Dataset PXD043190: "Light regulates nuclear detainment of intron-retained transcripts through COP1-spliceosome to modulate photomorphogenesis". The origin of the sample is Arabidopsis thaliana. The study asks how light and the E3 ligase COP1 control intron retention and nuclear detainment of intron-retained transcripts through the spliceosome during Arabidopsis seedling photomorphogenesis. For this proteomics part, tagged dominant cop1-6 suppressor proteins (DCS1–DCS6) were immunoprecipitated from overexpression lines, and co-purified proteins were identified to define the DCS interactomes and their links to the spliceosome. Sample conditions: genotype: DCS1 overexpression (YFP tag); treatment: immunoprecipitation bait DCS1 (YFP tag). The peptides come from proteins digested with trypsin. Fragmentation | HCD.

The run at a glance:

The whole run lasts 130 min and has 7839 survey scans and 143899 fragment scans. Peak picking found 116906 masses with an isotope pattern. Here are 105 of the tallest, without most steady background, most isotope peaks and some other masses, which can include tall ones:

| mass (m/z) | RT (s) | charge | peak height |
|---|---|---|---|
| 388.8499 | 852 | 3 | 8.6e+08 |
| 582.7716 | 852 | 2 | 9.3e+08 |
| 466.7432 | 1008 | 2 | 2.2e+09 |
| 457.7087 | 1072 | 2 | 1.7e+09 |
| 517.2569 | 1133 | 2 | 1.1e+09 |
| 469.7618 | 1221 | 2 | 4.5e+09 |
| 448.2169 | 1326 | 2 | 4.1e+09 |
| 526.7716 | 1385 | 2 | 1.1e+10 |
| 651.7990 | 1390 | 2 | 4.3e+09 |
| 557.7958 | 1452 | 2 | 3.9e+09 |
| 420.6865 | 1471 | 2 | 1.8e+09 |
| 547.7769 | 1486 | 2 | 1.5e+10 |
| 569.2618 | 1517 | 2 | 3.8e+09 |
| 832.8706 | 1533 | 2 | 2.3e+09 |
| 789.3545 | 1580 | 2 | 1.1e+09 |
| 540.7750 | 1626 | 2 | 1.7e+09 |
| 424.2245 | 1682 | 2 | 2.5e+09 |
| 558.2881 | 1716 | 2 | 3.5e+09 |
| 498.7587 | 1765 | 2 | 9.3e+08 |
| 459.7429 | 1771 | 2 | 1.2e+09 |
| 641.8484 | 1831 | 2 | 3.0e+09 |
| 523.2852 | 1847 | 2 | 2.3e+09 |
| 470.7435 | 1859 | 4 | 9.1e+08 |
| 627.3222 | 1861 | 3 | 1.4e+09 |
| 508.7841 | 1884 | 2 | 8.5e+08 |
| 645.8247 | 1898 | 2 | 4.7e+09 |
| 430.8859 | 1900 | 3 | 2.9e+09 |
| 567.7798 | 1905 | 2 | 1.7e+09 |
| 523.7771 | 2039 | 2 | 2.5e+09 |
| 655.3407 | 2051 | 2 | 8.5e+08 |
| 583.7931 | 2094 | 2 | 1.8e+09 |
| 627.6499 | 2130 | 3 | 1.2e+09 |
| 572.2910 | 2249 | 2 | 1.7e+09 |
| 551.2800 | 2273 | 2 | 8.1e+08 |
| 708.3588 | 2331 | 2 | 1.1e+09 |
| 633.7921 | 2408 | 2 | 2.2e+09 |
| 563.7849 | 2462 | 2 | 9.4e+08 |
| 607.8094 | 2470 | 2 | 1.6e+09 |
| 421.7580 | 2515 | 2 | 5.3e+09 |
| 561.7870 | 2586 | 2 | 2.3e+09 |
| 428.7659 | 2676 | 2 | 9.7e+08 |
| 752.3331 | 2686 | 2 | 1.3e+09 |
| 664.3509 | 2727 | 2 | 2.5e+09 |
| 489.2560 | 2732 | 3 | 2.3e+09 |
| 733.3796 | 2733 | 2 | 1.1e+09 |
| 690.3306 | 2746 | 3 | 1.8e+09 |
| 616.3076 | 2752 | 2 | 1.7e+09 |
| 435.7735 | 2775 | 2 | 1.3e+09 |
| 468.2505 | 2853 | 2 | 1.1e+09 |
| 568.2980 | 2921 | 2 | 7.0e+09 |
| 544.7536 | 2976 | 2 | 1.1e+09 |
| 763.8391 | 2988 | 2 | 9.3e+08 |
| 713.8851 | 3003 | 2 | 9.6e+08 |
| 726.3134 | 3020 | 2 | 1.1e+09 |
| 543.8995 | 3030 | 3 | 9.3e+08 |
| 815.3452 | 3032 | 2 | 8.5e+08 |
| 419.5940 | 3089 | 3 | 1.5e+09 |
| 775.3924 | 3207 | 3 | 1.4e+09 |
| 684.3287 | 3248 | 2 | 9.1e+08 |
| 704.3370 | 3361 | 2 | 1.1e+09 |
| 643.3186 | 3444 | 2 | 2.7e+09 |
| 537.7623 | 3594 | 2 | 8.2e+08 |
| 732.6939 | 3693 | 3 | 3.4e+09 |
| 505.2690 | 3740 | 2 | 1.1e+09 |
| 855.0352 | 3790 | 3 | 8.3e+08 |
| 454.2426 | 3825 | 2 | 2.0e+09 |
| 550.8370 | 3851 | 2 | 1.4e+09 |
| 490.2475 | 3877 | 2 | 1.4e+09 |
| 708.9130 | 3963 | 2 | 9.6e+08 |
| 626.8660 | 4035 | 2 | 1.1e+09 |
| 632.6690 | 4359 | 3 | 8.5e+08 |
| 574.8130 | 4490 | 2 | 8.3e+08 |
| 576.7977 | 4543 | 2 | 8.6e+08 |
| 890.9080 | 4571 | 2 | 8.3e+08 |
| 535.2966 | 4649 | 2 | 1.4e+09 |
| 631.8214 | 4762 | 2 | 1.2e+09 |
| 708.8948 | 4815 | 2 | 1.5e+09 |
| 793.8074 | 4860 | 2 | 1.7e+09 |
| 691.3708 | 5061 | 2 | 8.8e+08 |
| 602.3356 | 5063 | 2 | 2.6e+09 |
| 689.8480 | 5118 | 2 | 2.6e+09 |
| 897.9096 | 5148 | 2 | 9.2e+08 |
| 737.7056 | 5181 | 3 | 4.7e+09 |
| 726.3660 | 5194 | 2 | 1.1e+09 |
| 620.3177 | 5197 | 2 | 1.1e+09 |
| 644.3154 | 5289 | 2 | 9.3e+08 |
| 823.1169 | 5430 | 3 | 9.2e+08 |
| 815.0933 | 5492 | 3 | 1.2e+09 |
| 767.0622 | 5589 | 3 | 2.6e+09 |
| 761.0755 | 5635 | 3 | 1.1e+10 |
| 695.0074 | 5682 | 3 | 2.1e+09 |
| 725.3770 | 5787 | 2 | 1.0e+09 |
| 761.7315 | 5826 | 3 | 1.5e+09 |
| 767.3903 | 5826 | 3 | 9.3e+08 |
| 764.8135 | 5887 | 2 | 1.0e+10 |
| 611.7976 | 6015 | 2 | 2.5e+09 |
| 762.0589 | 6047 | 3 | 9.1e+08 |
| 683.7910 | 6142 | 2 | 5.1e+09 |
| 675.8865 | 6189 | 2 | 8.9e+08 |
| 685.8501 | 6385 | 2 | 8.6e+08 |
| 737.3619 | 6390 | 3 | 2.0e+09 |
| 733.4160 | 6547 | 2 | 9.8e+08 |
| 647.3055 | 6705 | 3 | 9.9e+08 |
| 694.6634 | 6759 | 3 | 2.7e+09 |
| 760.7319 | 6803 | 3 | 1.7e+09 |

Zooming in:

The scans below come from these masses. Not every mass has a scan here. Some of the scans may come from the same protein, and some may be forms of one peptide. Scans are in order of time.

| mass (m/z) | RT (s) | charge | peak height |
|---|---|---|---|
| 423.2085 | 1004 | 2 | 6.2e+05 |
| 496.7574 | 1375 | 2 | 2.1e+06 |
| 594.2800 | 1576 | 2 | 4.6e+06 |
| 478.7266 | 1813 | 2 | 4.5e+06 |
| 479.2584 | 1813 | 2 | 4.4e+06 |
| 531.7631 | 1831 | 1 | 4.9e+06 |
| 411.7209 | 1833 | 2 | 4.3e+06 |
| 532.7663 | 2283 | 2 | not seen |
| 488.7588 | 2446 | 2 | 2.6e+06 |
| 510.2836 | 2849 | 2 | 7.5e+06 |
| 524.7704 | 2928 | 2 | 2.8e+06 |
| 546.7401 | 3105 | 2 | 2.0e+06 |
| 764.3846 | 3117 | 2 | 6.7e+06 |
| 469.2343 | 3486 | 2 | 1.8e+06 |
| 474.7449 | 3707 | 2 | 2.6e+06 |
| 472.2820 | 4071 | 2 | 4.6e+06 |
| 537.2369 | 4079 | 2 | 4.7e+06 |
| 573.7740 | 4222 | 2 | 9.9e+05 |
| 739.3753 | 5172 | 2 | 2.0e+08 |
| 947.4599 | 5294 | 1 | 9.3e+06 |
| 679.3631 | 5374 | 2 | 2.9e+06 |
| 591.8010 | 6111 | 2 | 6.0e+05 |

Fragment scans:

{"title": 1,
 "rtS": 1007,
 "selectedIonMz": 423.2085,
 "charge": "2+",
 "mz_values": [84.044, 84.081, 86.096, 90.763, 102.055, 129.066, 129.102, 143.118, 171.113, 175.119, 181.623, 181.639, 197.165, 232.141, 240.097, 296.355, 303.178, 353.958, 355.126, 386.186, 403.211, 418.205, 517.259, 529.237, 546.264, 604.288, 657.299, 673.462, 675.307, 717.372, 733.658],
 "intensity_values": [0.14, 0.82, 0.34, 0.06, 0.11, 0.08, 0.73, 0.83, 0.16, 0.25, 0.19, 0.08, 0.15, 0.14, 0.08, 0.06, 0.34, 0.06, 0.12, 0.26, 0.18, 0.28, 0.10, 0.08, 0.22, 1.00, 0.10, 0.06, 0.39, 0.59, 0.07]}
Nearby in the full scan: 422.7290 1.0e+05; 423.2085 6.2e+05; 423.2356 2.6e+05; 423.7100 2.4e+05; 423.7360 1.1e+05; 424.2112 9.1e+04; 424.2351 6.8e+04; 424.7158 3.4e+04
Annotation: Imm-E-18 (84.044); Imm-L/I (86.096); Imm-E (102.055); internal AG (129.066); a2 (143.118); b2 (171.113); y1 (175.119); y2 (232.141); y3 (303.178); y7-17^2+ (386.186); y4 (418.205); y5-17 (529.237); y5 (546.264); y6-18 (657.299); y6 (675.307)
Suggested sequence: GLEQDAGR (confidence 98%)
Source protein: Kinesin-like protein KIN-14A (KIN14A, Q9LX99)

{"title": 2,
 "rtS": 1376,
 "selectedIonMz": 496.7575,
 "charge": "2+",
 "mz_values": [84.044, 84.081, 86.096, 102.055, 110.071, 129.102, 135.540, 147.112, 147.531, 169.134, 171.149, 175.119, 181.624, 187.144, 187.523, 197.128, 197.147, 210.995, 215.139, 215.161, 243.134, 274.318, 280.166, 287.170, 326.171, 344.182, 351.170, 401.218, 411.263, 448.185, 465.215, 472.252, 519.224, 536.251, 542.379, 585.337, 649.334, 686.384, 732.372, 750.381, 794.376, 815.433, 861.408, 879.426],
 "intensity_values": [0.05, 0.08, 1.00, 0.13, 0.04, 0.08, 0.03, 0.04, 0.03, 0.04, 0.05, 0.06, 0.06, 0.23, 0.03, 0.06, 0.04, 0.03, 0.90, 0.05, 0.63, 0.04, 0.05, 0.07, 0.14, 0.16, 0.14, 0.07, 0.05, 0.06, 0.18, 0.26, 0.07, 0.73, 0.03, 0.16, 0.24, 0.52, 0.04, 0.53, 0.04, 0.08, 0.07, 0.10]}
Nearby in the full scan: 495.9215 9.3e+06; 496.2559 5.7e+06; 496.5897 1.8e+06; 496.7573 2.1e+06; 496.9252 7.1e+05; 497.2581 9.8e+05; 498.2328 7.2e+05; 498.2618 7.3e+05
Annotation: Imm-E-18 (84.044); Imm-K-17 (84.081); Imm-L/I (86.096); Imm-E (102.055); y1-18 (129.102); y1 (147.112); a2 (215.139); b2 (243.134); y3-64 (287.170); b3-18 (326.171); b3 (344.182); y3 (351.170); y4-64 (401.218); y4-17 (448.185); y4 (465.215); y5-64 (472.252); y5-17 (519.224); y5 (536.251); y6-64 (585.337); y6 (649.334); y7-64 (686.384); y7-18 (732.372); y7 (750.381); y8-18 (861.408); y8 (879.426)
Suggested sequence: LETIANM(+15.99)GK (confidence 99%)
Source protein: 26S proteasome non-ATPase regulatory subunit 11 homolog (RPN6, Q9LP45)

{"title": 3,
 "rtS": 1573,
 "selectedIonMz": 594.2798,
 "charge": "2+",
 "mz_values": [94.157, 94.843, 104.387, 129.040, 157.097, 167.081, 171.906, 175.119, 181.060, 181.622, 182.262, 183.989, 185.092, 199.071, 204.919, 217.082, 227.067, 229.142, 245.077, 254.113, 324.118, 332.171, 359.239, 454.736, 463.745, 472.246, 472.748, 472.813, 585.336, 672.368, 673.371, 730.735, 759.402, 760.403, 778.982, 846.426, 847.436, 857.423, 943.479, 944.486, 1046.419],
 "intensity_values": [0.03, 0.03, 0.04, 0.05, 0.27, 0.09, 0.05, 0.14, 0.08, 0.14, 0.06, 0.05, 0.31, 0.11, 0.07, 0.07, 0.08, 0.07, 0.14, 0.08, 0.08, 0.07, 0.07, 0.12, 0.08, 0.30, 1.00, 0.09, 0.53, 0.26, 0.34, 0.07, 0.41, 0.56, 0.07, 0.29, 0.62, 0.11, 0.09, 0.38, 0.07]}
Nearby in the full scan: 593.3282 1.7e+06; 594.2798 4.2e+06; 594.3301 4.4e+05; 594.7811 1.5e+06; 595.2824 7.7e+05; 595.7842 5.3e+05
Annotation: y1 (175.119); a2 (217.082); b2-18 (227.067); b2 (245.077); b3-18 (324.118); y3 (359.239); y9^2+ (472.246); y5 (585.336); y6 (672.368); y7 (759.402); y8 (846.426); y9 (943.479)
Suggested sequence: EDPSSSPEAIR (confidence 99%)
Source protein: 26S proteasome non-ATPase regulatory subunit 11 homolog (RPN6, Q9LP45)

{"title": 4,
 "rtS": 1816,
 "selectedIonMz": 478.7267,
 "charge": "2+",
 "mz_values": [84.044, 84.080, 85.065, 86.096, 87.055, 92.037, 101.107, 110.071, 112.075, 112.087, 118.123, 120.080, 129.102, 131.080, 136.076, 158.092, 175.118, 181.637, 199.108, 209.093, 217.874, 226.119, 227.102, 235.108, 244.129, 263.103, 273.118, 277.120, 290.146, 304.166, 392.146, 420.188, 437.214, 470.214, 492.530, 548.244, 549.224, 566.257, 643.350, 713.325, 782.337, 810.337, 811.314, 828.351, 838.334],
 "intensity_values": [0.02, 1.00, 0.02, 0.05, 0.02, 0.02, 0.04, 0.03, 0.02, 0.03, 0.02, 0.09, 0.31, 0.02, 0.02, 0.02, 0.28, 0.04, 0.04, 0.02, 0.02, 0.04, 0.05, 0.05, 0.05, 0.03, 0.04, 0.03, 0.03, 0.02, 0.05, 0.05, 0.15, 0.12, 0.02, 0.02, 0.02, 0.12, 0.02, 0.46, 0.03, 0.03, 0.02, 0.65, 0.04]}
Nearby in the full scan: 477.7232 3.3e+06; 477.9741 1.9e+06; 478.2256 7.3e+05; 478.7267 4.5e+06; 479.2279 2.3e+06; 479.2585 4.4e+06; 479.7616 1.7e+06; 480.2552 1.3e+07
Annotation: Imm-E-18 (84.044); Imm-K-17 (84.080); a1 (101.107); Imm-R-17 (112.087); Imm-F (120.080); y1-17 (158.092); y1 (175.118); b2-18 (226.119); b2-17 (227.102); internal DF-28 (235.108); b2 (244.129); internal DF (263.103); y2-17 (273.118); internal FE (277.120); y2 (290.146); internal DFE (392.146); y3-17 (420.188); y3 (437.214); prec-17^2+ (470.214); y4-18 (548.244); y4-17 (549.224); y4 (566.257); y5 (713.325); b6 (782.337); y6-18 (810.337); y6 (828.351)
Suggested sequence: KDFEFDR (confidence 99%)
Source protein: Kinesin-like protein KIN-14A (KIN14A, Q9LX99)

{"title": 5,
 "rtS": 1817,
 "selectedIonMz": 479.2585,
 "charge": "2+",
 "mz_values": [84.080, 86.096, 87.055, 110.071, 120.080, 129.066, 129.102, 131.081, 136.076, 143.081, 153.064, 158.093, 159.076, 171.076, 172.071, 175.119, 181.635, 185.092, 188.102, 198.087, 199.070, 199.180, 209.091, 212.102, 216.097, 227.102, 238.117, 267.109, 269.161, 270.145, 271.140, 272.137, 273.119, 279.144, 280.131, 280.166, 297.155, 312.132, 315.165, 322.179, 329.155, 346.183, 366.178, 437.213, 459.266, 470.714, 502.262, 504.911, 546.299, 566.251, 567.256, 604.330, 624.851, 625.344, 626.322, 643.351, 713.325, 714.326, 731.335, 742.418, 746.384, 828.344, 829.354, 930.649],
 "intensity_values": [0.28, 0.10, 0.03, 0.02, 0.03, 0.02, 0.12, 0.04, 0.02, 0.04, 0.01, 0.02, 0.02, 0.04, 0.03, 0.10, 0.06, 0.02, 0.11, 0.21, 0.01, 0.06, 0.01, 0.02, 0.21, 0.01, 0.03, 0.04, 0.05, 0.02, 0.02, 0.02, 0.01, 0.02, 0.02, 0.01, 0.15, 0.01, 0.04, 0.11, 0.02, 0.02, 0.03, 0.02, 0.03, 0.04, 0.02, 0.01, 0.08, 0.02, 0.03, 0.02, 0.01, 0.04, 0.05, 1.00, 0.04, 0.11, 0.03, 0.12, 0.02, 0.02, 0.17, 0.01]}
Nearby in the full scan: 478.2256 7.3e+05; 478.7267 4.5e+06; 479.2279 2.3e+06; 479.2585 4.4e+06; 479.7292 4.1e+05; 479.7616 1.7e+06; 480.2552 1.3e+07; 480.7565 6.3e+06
Annotation: Imm-L/I (86.096); a1 (87.055); y1-17 (158.093); internal GN (172.071); y1 (175.119); internal PS (185.092); a2 (188.102); b2-18 (198.087); b2-17 (199.070); b2 (216.097); y2-17 (272.137); b3-18 (297.155); b3 (315.165); y6^2+ (322.179); y3-17 (329.155); y3 (346.183); y4 (459.266); y5 (546.299); y6-18 (625.344); y6-17 (626.322); y6 (643.351); y7 (742.418)
Suggested sequence: NTVPSLGNR (confidence 99%)
Source protein: Kinesin-like protein KIN-14A (KIN14A, Q9LX99) (or a close relative)

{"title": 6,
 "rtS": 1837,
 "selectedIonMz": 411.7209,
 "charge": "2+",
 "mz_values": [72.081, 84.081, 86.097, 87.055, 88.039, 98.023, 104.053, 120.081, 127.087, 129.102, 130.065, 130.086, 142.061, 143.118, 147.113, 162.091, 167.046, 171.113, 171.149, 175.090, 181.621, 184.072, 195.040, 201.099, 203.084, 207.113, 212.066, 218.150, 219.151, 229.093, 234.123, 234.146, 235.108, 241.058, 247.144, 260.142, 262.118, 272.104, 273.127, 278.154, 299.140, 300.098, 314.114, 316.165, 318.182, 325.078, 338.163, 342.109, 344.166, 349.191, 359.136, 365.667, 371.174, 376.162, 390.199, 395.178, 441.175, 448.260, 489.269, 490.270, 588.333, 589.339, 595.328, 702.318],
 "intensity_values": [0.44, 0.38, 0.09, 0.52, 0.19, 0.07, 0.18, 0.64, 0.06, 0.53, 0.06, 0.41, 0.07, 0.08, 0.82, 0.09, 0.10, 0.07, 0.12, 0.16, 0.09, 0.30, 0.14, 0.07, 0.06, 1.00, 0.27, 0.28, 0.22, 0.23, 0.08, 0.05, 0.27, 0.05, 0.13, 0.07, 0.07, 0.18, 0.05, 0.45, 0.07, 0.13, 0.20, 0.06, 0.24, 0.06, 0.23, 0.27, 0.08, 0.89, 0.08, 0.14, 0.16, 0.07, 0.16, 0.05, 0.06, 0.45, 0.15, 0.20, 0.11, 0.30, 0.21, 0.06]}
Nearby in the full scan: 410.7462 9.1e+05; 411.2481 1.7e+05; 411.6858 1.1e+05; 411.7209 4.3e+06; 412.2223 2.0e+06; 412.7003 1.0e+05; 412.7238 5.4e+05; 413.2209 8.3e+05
Annotation: Imm-V (72.081); Imm-K-17 (84.081); Imm-D (88.039); Imm-F (120.081); y1-18 (129.102); y1-17 (130.086); y1 (147.113); a2 (207.113); y2 (218.150); b2 (235.108); b3-18 (316.165); y4 (390.199); y5 (489.269); b5 (490.270); y6 (588.333)
Suggested sequence: SFVVGDAK (confidence 99%)
Source protein: F17A17.37 protein (ATHA2-1, Q9SFB1)

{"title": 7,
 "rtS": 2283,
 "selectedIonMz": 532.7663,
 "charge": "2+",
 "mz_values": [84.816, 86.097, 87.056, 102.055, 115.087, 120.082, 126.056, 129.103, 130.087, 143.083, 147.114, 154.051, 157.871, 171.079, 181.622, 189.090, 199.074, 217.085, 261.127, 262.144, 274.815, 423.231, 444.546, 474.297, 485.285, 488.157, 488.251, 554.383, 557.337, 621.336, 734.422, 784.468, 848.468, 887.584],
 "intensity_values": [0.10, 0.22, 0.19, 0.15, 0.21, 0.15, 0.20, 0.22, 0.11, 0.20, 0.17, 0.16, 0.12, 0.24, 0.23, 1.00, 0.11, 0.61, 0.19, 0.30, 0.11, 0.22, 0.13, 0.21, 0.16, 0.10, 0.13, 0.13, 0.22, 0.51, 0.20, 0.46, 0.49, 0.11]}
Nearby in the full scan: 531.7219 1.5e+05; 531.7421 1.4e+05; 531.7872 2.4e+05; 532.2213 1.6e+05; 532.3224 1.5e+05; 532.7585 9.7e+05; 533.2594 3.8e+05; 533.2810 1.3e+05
Annotation: Imm-L/I (86.097); Imm-N (87.056); Imm-E (102.055); y1-18 (129.103); y1-17 (130.087); y1 (147.114); a2 (189.090); b2-18 (199.074); b2 (217.085); y2 (262.144); y4 (474.297); y5-64 (557.337); y5 (621.336); y6 (734.422); y7-64 (784.468); y7 (848.468)
Suggested sequence: SENIM(+15.99)LVDK (confidence 99%)
Source protein: Kinesin-like protein KIN-14A (KIN14A, Q9LX99)

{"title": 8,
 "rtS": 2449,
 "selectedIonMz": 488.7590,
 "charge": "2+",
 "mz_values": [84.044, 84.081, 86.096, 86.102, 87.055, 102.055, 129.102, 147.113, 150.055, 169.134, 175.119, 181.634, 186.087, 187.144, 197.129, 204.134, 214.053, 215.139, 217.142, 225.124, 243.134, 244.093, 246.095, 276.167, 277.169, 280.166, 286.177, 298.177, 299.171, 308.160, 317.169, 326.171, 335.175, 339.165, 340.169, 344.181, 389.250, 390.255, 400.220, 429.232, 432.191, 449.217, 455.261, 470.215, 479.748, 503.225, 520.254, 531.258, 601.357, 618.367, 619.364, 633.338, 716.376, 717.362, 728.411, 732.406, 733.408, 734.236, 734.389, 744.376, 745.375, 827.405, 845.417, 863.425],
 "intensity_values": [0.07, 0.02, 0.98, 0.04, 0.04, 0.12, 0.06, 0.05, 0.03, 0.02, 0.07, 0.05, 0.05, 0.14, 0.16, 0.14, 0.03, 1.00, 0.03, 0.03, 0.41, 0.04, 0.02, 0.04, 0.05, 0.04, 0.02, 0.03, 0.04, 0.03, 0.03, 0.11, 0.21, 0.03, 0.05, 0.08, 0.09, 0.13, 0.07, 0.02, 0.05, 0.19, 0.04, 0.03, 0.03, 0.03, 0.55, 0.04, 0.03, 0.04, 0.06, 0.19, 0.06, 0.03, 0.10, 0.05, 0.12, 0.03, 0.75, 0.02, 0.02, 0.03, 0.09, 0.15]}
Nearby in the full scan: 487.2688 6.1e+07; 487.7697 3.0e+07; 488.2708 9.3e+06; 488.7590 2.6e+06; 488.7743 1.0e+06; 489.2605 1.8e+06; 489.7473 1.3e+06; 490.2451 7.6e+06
Relative to scan 2, this peptide measures about 16.00 Da lighter. The peaks in common include scan 2's b2, b3 and y1. Moved by the same mass: scan 2's y3 to 335.175, y4 to 449.217, y5 to 520.254, y6 to 633.338, y7 to 734.389.
Annotation: Imm-E-18 (84.044); Imm-K-17 (84.081); Imm-L/I (86.096); Imm-N (87.055); Imm-E (102.055); y1-18 (129.102); y1 (147.113); internal AN (186.087); y2 (204.134); a2 (215.139); b2-18 (225.124); b2 (243.134); internal TIA (286.177); internal IAN (299.171); b3-18 (326.171); y3 (335.175); b3 (344.181); internal TIAN (400.220); y4-17 (432.191); y4 (449.217); y5-17 (503.225); y5 (520.254); y6 (633.338); y7-18 (716.376); y7-17 (717.362); y7 (734.389); y8-18 (845.417); y8 (863.425)
Suggested sequence: LETIANMGK (confidence 99%)
Source protein: 26S proteasome non-ATPase regulatory subunit 11 homolog (RPN6, Q9LP45)

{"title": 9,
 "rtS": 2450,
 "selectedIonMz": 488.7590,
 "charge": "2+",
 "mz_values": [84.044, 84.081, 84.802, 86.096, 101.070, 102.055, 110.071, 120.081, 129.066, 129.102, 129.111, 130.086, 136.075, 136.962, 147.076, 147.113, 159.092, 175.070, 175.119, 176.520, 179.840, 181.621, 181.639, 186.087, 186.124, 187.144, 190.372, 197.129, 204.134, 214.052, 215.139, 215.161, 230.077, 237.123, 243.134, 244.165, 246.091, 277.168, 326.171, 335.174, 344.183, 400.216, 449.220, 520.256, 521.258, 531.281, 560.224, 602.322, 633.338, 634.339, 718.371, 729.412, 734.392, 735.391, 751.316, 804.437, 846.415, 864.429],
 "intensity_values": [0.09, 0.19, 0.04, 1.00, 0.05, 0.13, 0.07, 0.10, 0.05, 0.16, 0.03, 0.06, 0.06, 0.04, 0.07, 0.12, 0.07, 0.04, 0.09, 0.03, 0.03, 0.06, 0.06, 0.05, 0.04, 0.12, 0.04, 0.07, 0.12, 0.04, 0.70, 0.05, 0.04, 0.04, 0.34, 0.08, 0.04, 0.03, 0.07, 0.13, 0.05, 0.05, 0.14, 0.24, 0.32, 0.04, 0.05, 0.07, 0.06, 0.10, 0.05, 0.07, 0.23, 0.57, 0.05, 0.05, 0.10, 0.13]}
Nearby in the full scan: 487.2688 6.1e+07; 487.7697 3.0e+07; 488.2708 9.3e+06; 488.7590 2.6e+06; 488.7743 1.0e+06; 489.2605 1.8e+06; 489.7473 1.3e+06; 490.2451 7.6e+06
The same precursor as scan 8 and at about the same time. Recurring here: that scan's b3, y1, y2, y3, y4, y5, y6 and y7.
Annotation: Imm-E-18 (84.044); Imm-K-17 (84.081); Imm-L/I (86.096); Imm-E (102.055); y1-18 (129.102); y1-17 (130.086); y1 (147.113); internal AN (186.087); y2-18 (186.124); y2 (204.134); a2 (215.139); b2 (243.134); internal NM (246.091); b3-18 (326.171); y3 (335.174); b3 (344.183); internal TIAN (400.216); y4 (449.220); y5 (520.256); y6 (633.338); y7 (734.392); y8-17 (846.415)
Suggested sequence: LETIANMGK (confidence 99%)
Source protein: 26S proteasome non-ATPase regulatory subunit 11 homolog (RPN6, Q9LP45)

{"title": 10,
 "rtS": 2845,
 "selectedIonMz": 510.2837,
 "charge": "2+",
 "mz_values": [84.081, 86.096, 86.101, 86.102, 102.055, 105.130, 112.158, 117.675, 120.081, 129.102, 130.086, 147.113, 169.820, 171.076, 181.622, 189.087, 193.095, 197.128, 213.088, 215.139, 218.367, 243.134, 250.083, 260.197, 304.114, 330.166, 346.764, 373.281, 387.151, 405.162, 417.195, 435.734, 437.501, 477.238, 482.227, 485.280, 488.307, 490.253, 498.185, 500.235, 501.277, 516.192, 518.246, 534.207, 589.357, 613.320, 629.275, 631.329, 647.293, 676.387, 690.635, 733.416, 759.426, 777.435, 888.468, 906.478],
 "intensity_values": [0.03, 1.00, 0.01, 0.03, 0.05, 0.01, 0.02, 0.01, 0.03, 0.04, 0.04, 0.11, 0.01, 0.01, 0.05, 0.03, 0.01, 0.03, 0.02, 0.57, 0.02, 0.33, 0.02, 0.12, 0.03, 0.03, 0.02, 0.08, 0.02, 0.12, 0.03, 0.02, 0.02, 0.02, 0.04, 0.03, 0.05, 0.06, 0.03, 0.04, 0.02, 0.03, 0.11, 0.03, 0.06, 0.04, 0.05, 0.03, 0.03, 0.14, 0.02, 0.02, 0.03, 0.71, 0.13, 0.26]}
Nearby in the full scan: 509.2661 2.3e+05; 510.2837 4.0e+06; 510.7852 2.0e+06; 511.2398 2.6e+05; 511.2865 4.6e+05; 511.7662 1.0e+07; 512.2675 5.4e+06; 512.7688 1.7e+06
Annotation: Imm-K-17 (84.081); Imm-L/I (86.096); Imm-E (102.055); y1-18 (129.102); y1-17 (130.086); y1 (147.113); internal TS-18 (171.076); internal TS (189.087); a2 (215.139); b2 (243.134); y2 (260.197); internal STD (304.114); internal TDI (330.166); y3 (373.281); internal TSTD (405.162); internal STDI (417.195); y4 (488.307); prec-18^2+ (501.277); y5 (589.357); b6-18 (629.275); b6 (647.293); y6 (676.387); y7-18 (759.426); y7 (777.435); y8-18 (888.468); y8 (906.478)
Suggested sequence: IETSTDILK (confidence 99%)
Source protein: Uncharacterized protein (At2g21385, A0A654EUS8)

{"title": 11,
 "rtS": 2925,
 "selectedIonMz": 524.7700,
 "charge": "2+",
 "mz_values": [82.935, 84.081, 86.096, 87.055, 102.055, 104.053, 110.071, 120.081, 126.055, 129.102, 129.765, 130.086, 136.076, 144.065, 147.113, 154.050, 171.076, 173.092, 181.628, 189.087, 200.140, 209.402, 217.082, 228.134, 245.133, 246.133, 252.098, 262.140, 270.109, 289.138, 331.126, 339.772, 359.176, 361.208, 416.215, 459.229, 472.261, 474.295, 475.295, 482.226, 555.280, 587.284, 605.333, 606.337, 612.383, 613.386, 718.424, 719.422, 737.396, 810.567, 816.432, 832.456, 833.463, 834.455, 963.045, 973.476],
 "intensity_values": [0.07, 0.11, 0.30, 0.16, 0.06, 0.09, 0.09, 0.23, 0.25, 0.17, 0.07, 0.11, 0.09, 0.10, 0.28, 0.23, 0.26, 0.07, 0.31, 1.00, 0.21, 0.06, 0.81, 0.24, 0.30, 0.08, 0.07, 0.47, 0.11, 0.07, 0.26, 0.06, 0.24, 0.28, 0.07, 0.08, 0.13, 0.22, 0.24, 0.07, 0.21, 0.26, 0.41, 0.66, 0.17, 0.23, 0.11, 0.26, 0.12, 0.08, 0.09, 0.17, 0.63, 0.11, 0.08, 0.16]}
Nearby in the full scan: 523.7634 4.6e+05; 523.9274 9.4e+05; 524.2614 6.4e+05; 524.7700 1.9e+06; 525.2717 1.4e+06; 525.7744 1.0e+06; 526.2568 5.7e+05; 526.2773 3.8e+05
Relative to scan 7, this peptide measures about 15.99 Da lighter. The peaks in common include that scan's b2, y1, y2 and y4. Shifted by that mass: that scan's y5 to 605.333, y6 to 718.424, y7 to 832.456.
Annotation: Imm-K-17 (84.081); Imm-L/I (86.096); Imm-N (87.055); Imm-E (102.055); Imm-M (104.053); y1-18 (129.102); y1-17 (130.086); y1 (147.113); a2 (189.087); b2 (217.082); y2 (262.140); b3 (331.126); internal NIM (359.176); y3 (361.208); internal MLVD (459.229); internal NIML (472.261); y4 (474.295); y5 (605.333); y6 (718.424); y7 (832.456)
Suggested sequence: SENIMLVDK (confidence 99%)
Source protein: Kinesin-like protein KIN-14A (KIN14A, Q9LX99)

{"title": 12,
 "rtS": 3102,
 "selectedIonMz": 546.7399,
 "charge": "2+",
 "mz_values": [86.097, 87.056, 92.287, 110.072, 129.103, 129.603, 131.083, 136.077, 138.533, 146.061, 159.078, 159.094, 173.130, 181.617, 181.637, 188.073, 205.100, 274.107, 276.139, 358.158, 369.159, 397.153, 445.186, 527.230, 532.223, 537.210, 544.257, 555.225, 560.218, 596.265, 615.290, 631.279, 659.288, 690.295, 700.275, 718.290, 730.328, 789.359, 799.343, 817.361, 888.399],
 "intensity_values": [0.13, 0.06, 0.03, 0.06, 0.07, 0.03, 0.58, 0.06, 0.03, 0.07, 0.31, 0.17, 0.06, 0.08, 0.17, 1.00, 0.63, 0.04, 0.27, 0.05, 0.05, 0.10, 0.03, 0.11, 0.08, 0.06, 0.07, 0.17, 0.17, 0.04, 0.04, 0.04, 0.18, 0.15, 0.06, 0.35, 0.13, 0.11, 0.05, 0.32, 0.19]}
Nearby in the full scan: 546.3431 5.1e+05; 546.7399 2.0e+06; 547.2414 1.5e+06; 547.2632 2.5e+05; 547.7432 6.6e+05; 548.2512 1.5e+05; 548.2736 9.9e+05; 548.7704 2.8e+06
Annotation: Imm-H (110.072); a2 (131.083); Imm-Y (136.077); b2 (159.078); Imm-W (159.094); y1 (205.100); b3 (274.107); y2 (276.139); internal GHY (358.158); internal DSGH (397.153); a6 (527.230); b6-18 (537.210); b6 (555.225); a7 (690.295); b7-18 (700.275); b7 (718.290); a8 (789.359); b8-18 (799.343); b8 (817.361); b9 (888.399)
Suggested sequence: SADSGHYVAW (confidence 99%)
Source protein: Ubiquitin carboxyl-terminal hydrolase 6 (UBP6, Q949Y0) (or a close relative)

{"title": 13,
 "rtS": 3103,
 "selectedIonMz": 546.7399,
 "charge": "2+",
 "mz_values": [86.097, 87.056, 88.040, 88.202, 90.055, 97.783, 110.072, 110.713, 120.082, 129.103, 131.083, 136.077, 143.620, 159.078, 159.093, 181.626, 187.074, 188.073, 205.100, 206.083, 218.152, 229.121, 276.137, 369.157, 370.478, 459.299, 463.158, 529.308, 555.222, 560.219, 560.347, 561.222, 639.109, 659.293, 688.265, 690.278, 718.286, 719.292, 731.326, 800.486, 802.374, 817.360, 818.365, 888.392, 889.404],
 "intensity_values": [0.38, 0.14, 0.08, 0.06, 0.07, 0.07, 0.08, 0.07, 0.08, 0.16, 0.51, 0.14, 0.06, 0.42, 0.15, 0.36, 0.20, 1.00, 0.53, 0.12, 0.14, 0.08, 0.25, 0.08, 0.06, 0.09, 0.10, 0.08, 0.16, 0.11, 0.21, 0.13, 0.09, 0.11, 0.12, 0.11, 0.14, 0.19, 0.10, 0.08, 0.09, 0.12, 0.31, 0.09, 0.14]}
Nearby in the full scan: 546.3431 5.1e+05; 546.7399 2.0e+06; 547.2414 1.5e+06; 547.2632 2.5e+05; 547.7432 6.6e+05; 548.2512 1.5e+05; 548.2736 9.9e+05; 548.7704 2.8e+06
Same precursor as scan 12 and at about the same time. Recurring here: that scan's b2, b6, b7, b8, b9, y1 and y2.
Annotation: Imm-D (88.040); Imm-H (110.072); a2 (131.083); Imm-Y (136.077); b2 (159.078); Imm-W (159.093); y1 (205.100); y2 (276.137); b6 (555.222); b7 (718.286); b8 (817.360); b9 (888.392)
Suggested sequence: SADSGHYVAW (confidence 99%)
Source protein: Ubiquitin carboxyl-terminal hydrolase 6 (UBP6, Q949Y0) (or a close relative)

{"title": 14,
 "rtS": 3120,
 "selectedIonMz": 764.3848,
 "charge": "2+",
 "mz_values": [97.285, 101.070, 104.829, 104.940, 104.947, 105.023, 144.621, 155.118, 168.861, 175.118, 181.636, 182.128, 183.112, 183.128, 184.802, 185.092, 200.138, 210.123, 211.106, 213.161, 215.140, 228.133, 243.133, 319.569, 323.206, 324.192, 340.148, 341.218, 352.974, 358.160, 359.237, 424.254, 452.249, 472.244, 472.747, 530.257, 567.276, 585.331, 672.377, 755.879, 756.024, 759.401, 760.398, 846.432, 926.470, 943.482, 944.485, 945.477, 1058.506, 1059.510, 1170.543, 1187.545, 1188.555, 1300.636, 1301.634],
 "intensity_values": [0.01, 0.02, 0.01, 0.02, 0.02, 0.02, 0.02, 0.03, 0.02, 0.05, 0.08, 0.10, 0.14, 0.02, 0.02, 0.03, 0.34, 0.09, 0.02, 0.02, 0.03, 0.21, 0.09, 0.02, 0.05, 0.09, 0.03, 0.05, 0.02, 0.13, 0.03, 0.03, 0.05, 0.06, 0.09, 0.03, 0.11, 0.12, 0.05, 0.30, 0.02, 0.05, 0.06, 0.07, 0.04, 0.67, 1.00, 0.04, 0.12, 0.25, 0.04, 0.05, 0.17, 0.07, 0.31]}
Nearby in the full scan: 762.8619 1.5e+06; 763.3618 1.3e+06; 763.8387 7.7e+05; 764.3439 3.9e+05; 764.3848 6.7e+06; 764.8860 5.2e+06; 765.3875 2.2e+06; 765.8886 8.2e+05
Against scan 3, this peptide measures about 340.21 Da heavier. Recurring here: scan 3's y1, y3, y5, y6, y7, y8, y9 and y9^2+.
Annotation: a1 (101.070); y1 (175.118); internal PS (185.092); a2 (200.138); b2-18 (210.123); b2-17 (211.106); internal VL (213.161); internal LE-28 (215.140); b2 (228.133); internal LE (243.133); b3-18 (323.206); b3-17 (324.192); internal LED-18 (340.148); b3 (341.218); internal LED (358.160); y3 (359.237); b4-18 (452.249); y9^2+ (472.244); b5-18 (567.276); y5 (585.331); y6 (672.377); prec-17^2+ (755.879); y7 (759.401); y8 (846.432); y9-17 (926.470); y9 (943.482); y10 (1058.506); y11-17 (1170.543); y11 (1187.545); y12 (1300.636)
Suggested sequence: QVLEDPSSSPEAIR (confidence 99%)
Source protein: 26S proteasome non-ATPase regulatory subunit 11 homolog (RPN6, Q9LP45)

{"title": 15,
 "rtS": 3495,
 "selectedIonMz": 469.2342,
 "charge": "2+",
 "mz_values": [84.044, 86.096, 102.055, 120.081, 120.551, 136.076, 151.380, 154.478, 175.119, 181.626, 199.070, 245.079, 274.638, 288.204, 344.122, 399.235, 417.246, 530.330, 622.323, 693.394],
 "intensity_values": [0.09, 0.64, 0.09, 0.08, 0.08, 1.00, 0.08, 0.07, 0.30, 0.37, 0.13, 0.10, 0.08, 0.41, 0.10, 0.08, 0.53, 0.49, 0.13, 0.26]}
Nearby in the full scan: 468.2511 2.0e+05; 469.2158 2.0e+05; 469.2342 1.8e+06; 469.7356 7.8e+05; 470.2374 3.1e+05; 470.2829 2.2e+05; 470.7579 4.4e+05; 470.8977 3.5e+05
Annotation: Imm-E-18 (84.044); Imm-L/I (86.096); a1 (102.055); Imm-Y (136.076); y1 (175.119); b2 (245.079); y2 (288.204); y3-18 (399.235); y3 (417.246); y4 (530.330); y5 (693.394)
Suggested sequence: EDYLELR (confidence 99%)
Source protein: Kinesin-like protein KIN-14A (KIN14A, Q9LX99)

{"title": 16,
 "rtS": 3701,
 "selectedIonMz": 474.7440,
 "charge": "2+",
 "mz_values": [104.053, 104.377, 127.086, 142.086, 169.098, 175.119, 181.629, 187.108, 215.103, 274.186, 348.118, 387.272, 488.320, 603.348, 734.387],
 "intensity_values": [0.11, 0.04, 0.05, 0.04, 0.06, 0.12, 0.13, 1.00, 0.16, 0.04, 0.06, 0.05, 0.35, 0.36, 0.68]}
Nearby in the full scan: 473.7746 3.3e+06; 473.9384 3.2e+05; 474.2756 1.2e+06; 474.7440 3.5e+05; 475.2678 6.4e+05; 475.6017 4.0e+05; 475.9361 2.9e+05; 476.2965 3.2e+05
Annotation: Imm-M (104.053); y1 (175.119); a2 (187.108); b2 (215.103); y2 (274.186); y3 (387.272); y4 (488.320); y5 (603.348); y6 (734.387)
Suggested sequence: DVMDTIVR (confidence 99%)
Source protein: Flavin mononucleotide hydrolase 1, chloroplatic (FHY1, Q84VZ1)

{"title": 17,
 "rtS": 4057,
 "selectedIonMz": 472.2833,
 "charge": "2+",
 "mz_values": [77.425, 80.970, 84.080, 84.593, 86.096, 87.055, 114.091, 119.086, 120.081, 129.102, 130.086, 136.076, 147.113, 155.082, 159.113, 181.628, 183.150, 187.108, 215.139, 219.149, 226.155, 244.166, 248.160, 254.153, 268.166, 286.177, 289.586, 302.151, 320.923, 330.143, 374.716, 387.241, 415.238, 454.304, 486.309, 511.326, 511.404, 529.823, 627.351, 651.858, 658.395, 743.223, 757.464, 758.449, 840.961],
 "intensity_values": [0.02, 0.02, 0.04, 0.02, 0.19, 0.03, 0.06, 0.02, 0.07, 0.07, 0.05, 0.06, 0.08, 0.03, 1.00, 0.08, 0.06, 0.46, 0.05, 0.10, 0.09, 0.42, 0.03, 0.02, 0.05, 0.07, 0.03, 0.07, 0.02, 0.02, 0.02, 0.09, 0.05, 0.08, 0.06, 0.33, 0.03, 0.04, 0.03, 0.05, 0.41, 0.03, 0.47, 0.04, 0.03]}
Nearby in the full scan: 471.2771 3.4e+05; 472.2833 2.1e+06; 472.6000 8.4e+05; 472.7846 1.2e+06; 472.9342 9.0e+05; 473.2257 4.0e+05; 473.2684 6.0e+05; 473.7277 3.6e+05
Annotation: Imm-K-17 (84.080); Imm-L/I (86.096); Imm-F (120.081); y1-18 (129.102); y1-17 (130.086); y1 (147.113); internal GP (155.082); a2 (159.113); b2 (187.108); y2-18 (226.155); y2 (244.166); b3-18 (268.166); b3 (286.177); internal FGP (302.151); b4-18 (415.238); y4 (454.304); y5 (511.326); y6 (658.395); y7 (757.464)
Suggested sequence: SVVFGPLPK (confidence 99%)
Source protein: Acetate/butyrate--CoA ligase AAE7, peroxisomal (AAE7, Q8VZF1)

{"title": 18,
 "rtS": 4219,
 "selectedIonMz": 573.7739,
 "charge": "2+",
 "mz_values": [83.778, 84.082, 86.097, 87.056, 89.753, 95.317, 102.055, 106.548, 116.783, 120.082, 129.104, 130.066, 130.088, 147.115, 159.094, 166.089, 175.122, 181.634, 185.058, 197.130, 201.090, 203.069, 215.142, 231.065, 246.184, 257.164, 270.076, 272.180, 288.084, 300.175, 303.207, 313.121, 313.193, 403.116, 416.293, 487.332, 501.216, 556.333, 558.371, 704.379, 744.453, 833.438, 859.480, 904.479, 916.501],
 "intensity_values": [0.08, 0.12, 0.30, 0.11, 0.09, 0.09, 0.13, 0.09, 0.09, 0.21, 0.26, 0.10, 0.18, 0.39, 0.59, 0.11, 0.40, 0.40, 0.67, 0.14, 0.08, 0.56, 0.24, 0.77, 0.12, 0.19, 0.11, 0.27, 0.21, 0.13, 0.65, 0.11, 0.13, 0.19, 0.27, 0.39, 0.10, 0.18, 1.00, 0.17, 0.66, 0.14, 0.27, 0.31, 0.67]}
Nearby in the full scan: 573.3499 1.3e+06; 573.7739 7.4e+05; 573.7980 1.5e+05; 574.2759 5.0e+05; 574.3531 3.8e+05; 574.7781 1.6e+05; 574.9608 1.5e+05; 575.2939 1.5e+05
Annotation: Imm-K-17 (84.082); Imm-L/I (86.097); y1-18 (129.104); y1-17 (130.088); y1 (147.115); Imm-W (159.094); a2 (203.069); b2 (231.065); y2 (246.184); b3-18 (270.076); b3 (288.084); y3 (303.207); internal AAIG (313.193); b4 (403.116); y4 (416.293); y5 (487.332); y6 (558.371); y7 (744.453); y8 (859.480); y9 (916.501)
Suggested sequence: DDGDWAAIGVK (confidence 99%)
Source protein: Ubiquitin carboxyl-terminal hydrolase 6 (UBP6, Q949Y0)

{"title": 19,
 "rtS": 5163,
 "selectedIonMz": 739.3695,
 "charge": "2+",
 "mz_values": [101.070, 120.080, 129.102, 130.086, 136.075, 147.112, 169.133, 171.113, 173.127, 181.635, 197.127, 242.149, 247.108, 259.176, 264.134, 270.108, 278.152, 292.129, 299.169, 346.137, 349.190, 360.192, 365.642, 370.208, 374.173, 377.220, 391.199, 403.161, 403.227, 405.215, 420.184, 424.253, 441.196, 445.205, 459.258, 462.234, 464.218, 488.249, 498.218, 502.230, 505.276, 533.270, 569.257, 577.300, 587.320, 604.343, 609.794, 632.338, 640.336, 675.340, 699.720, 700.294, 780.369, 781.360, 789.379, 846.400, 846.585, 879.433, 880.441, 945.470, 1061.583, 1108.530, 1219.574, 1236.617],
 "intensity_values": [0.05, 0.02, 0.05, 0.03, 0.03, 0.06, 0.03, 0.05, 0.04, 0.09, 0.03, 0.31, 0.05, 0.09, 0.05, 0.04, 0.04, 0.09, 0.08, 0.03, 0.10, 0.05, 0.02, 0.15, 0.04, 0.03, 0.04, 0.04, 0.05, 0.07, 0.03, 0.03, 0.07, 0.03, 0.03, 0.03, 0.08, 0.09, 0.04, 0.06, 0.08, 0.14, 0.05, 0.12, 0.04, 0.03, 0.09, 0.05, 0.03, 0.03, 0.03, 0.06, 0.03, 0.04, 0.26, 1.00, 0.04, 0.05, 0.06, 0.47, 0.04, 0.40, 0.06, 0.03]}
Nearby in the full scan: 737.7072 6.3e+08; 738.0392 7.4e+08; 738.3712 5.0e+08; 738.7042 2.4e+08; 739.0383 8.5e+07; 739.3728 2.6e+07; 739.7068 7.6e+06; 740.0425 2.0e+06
Annotation: a2 (101.070); y1-18 (129.102); y1-17 (130.086); Imm-Y (136.075); y1 (147.112); internal GL (171.113); b3 (242.149); internal QY-28 (264.134); internal GPD (270.108); y2 (278.152); internal QY (292.129); internal GLQ (299.169); y3 (349.190); b4 (370.208); internal QYV (391.199); internal LQY (405.215); internal PDLD (441.196); internal GLQY (462.234); y4 (464.218); a5 (505.276); b5 (533.270); y5 (577.300); a6 (604.343); y11-18^2+ (609.794); b6 (632.338); y12^2+ (675.340); y7 (789.379); y8 (846.400); y9 (945.470); y10 (1108.530)
Suggested sequence: AGLQYVGPDLDAMK (confidence 99%)
Source protein: 26S proteasome non-ATPase regulatory subunit 11 homolog (RPN6, Q9LP45)

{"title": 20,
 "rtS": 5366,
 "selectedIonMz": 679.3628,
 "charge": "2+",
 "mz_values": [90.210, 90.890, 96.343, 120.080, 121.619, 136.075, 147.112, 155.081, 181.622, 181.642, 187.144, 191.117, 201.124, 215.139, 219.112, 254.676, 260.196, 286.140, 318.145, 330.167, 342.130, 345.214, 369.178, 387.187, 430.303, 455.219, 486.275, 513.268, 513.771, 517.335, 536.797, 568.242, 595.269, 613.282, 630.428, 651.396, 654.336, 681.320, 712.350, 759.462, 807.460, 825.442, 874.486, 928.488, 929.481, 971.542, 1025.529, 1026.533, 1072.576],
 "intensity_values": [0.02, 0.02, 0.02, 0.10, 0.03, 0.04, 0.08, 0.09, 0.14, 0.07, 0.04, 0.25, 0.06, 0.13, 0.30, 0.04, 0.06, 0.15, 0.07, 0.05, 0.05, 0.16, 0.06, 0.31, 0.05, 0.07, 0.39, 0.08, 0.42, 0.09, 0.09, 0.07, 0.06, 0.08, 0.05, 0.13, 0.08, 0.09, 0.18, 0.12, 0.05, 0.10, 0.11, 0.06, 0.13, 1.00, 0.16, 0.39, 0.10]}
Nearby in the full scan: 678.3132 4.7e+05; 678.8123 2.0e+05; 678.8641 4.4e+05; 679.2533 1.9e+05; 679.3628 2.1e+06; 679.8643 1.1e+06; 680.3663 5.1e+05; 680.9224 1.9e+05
Annotation: y1 (147.112); internal IT-28 (187.144); internal LS (201.124); internal IT (215.139); y2 (260.196); b3 (286.140); internal DIT (330.167); internal PDE (342.130); b4-18 (369.178); b4 (387.187); y4 (430.303); y9^2+ (486.275); y5 (517.335); y10^2+ (536.797); internal PDELSA (613.282); y7 (759.462); y8 (874.486); y9 (971.542); y10 (1072.576)
Suggested sequence: GDITPDELSAVIK (confidence 99%)
Source protein: Uncharacterized protein (At2g21385, A0A654EUS8)

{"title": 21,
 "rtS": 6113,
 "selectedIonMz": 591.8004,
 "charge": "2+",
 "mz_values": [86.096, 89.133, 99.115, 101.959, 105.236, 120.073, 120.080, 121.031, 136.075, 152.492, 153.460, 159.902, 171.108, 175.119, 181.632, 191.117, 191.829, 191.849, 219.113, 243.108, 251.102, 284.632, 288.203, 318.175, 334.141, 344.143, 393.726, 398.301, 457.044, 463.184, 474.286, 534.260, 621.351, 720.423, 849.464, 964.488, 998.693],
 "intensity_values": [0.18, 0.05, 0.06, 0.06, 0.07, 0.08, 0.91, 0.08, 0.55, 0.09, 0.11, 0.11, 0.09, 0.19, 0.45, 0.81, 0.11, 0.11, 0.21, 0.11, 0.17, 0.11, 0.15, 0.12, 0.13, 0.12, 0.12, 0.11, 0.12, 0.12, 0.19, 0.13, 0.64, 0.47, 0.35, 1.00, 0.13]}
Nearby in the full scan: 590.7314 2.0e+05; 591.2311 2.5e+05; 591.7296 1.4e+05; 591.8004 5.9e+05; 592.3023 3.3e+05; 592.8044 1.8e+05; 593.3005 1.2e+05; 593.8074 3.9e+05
Annotation: Imm-L/I (86.096); Imm-F (120.080); y1 (175.119); a2 (191.117); b2 (219.113); y2 (288.203); b3 (334.141); b4 (463.184); y3 (474.286); y4 (621.351); y5 (720.423); y6 (849.464); y7 (964.488)
Suggested sequence: AFDEVFWIR (confidence 99%)
Source protein: Uncharacterized protein (At2g21385, A0A654EUS8)

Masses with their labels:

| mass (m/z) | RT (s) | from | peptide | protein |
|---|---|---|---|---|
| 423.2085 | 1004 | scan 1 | GLEQDAGR | KIN14A |
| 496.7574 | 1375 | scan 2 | LETIANM(+15.99)GK | RPN6 |
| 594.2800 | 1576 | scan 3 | EDPSSSPEAIR | RPN6 |
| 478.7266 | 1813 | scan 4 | KDFEFDR | KIN14A |
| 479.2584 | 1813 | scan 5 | NTVPSLGNR | KIN14A (or a close relative) |
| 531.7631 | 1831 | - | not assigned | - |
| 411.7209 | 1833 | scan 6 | SFVVGDAK | ATHA2-1 |
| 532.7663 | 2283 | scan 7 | SENIM(+15.99)LVDK | KIN14A |
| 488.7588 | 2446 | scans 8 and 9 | LETIANMGK | RPN6 |
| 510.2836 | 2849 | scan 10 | IETSTDILK | Uncharacterized protein (A0A654EUS8) |
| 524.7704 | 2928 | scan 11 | SENIMLVDK | KIN14A |
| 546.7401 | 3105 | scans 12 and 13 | SADSGHYVAW | UBP6 (or a close relative) |
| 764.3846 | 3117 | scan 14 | QVLEDPSSSPEAIR | RPN6 |
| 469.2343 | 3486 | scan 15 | EDYLELR | KIN14A |
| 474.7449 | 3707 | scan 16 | DVMDTIVR | FHY1 |
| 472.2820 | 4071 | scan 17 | SVVFGPLPK | AAE7 |
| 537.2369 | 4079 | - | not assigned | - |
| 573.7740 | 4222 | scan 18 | DDGDWAAIGVK | UBP6 |
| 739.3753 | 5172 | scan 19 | AGLQYVGPDLDAMK | RPN6 |
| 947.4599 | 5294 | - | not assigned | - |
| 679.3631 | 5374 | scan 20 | GDITPDELSAVIK | Uncharacterized protein (A0A654EUS8) |
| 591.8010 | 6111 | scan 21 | AFDEVFWIR | Uncharacterized protein (A0A654EUS8) |

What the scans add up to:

- Scans 1, 4, 5, 7, 11 and 15: 5 peptides of Kinesin-like protein KIN-14A (KIN14A, Q9LX99). These scans cover residues 74-80, 183-189, 455-463, 531-539 and 878-885 of its 1273 residues. 1 of the peptides could also come from a close relative.
- Scans 2, 3, 8, 9, 14 and 19: 4 peptides of 26S proteasome non-ATPase regulatory subunit 11 homolog (RPN6, Q9LP45). These scans cover residues 28-41, 271-284 and 397-405 of its 419 residues.
- Scans 10, 20 and 21: 3 peptides of Uncharacterized protein (At2g21385, A0A654EUS8). These scans cover residues 101-109, 148-156 and 278-290 of its 330 residues.
- Scans 12, 13 and 18: 2 peptides of Ubiquitin carboxyl-terminal hydrolase 6 (UBP6, Q949Y0). These scans cover residues 53-63 and 425-434 of its 482 residues. 1 of the peptides could also come from a close relative.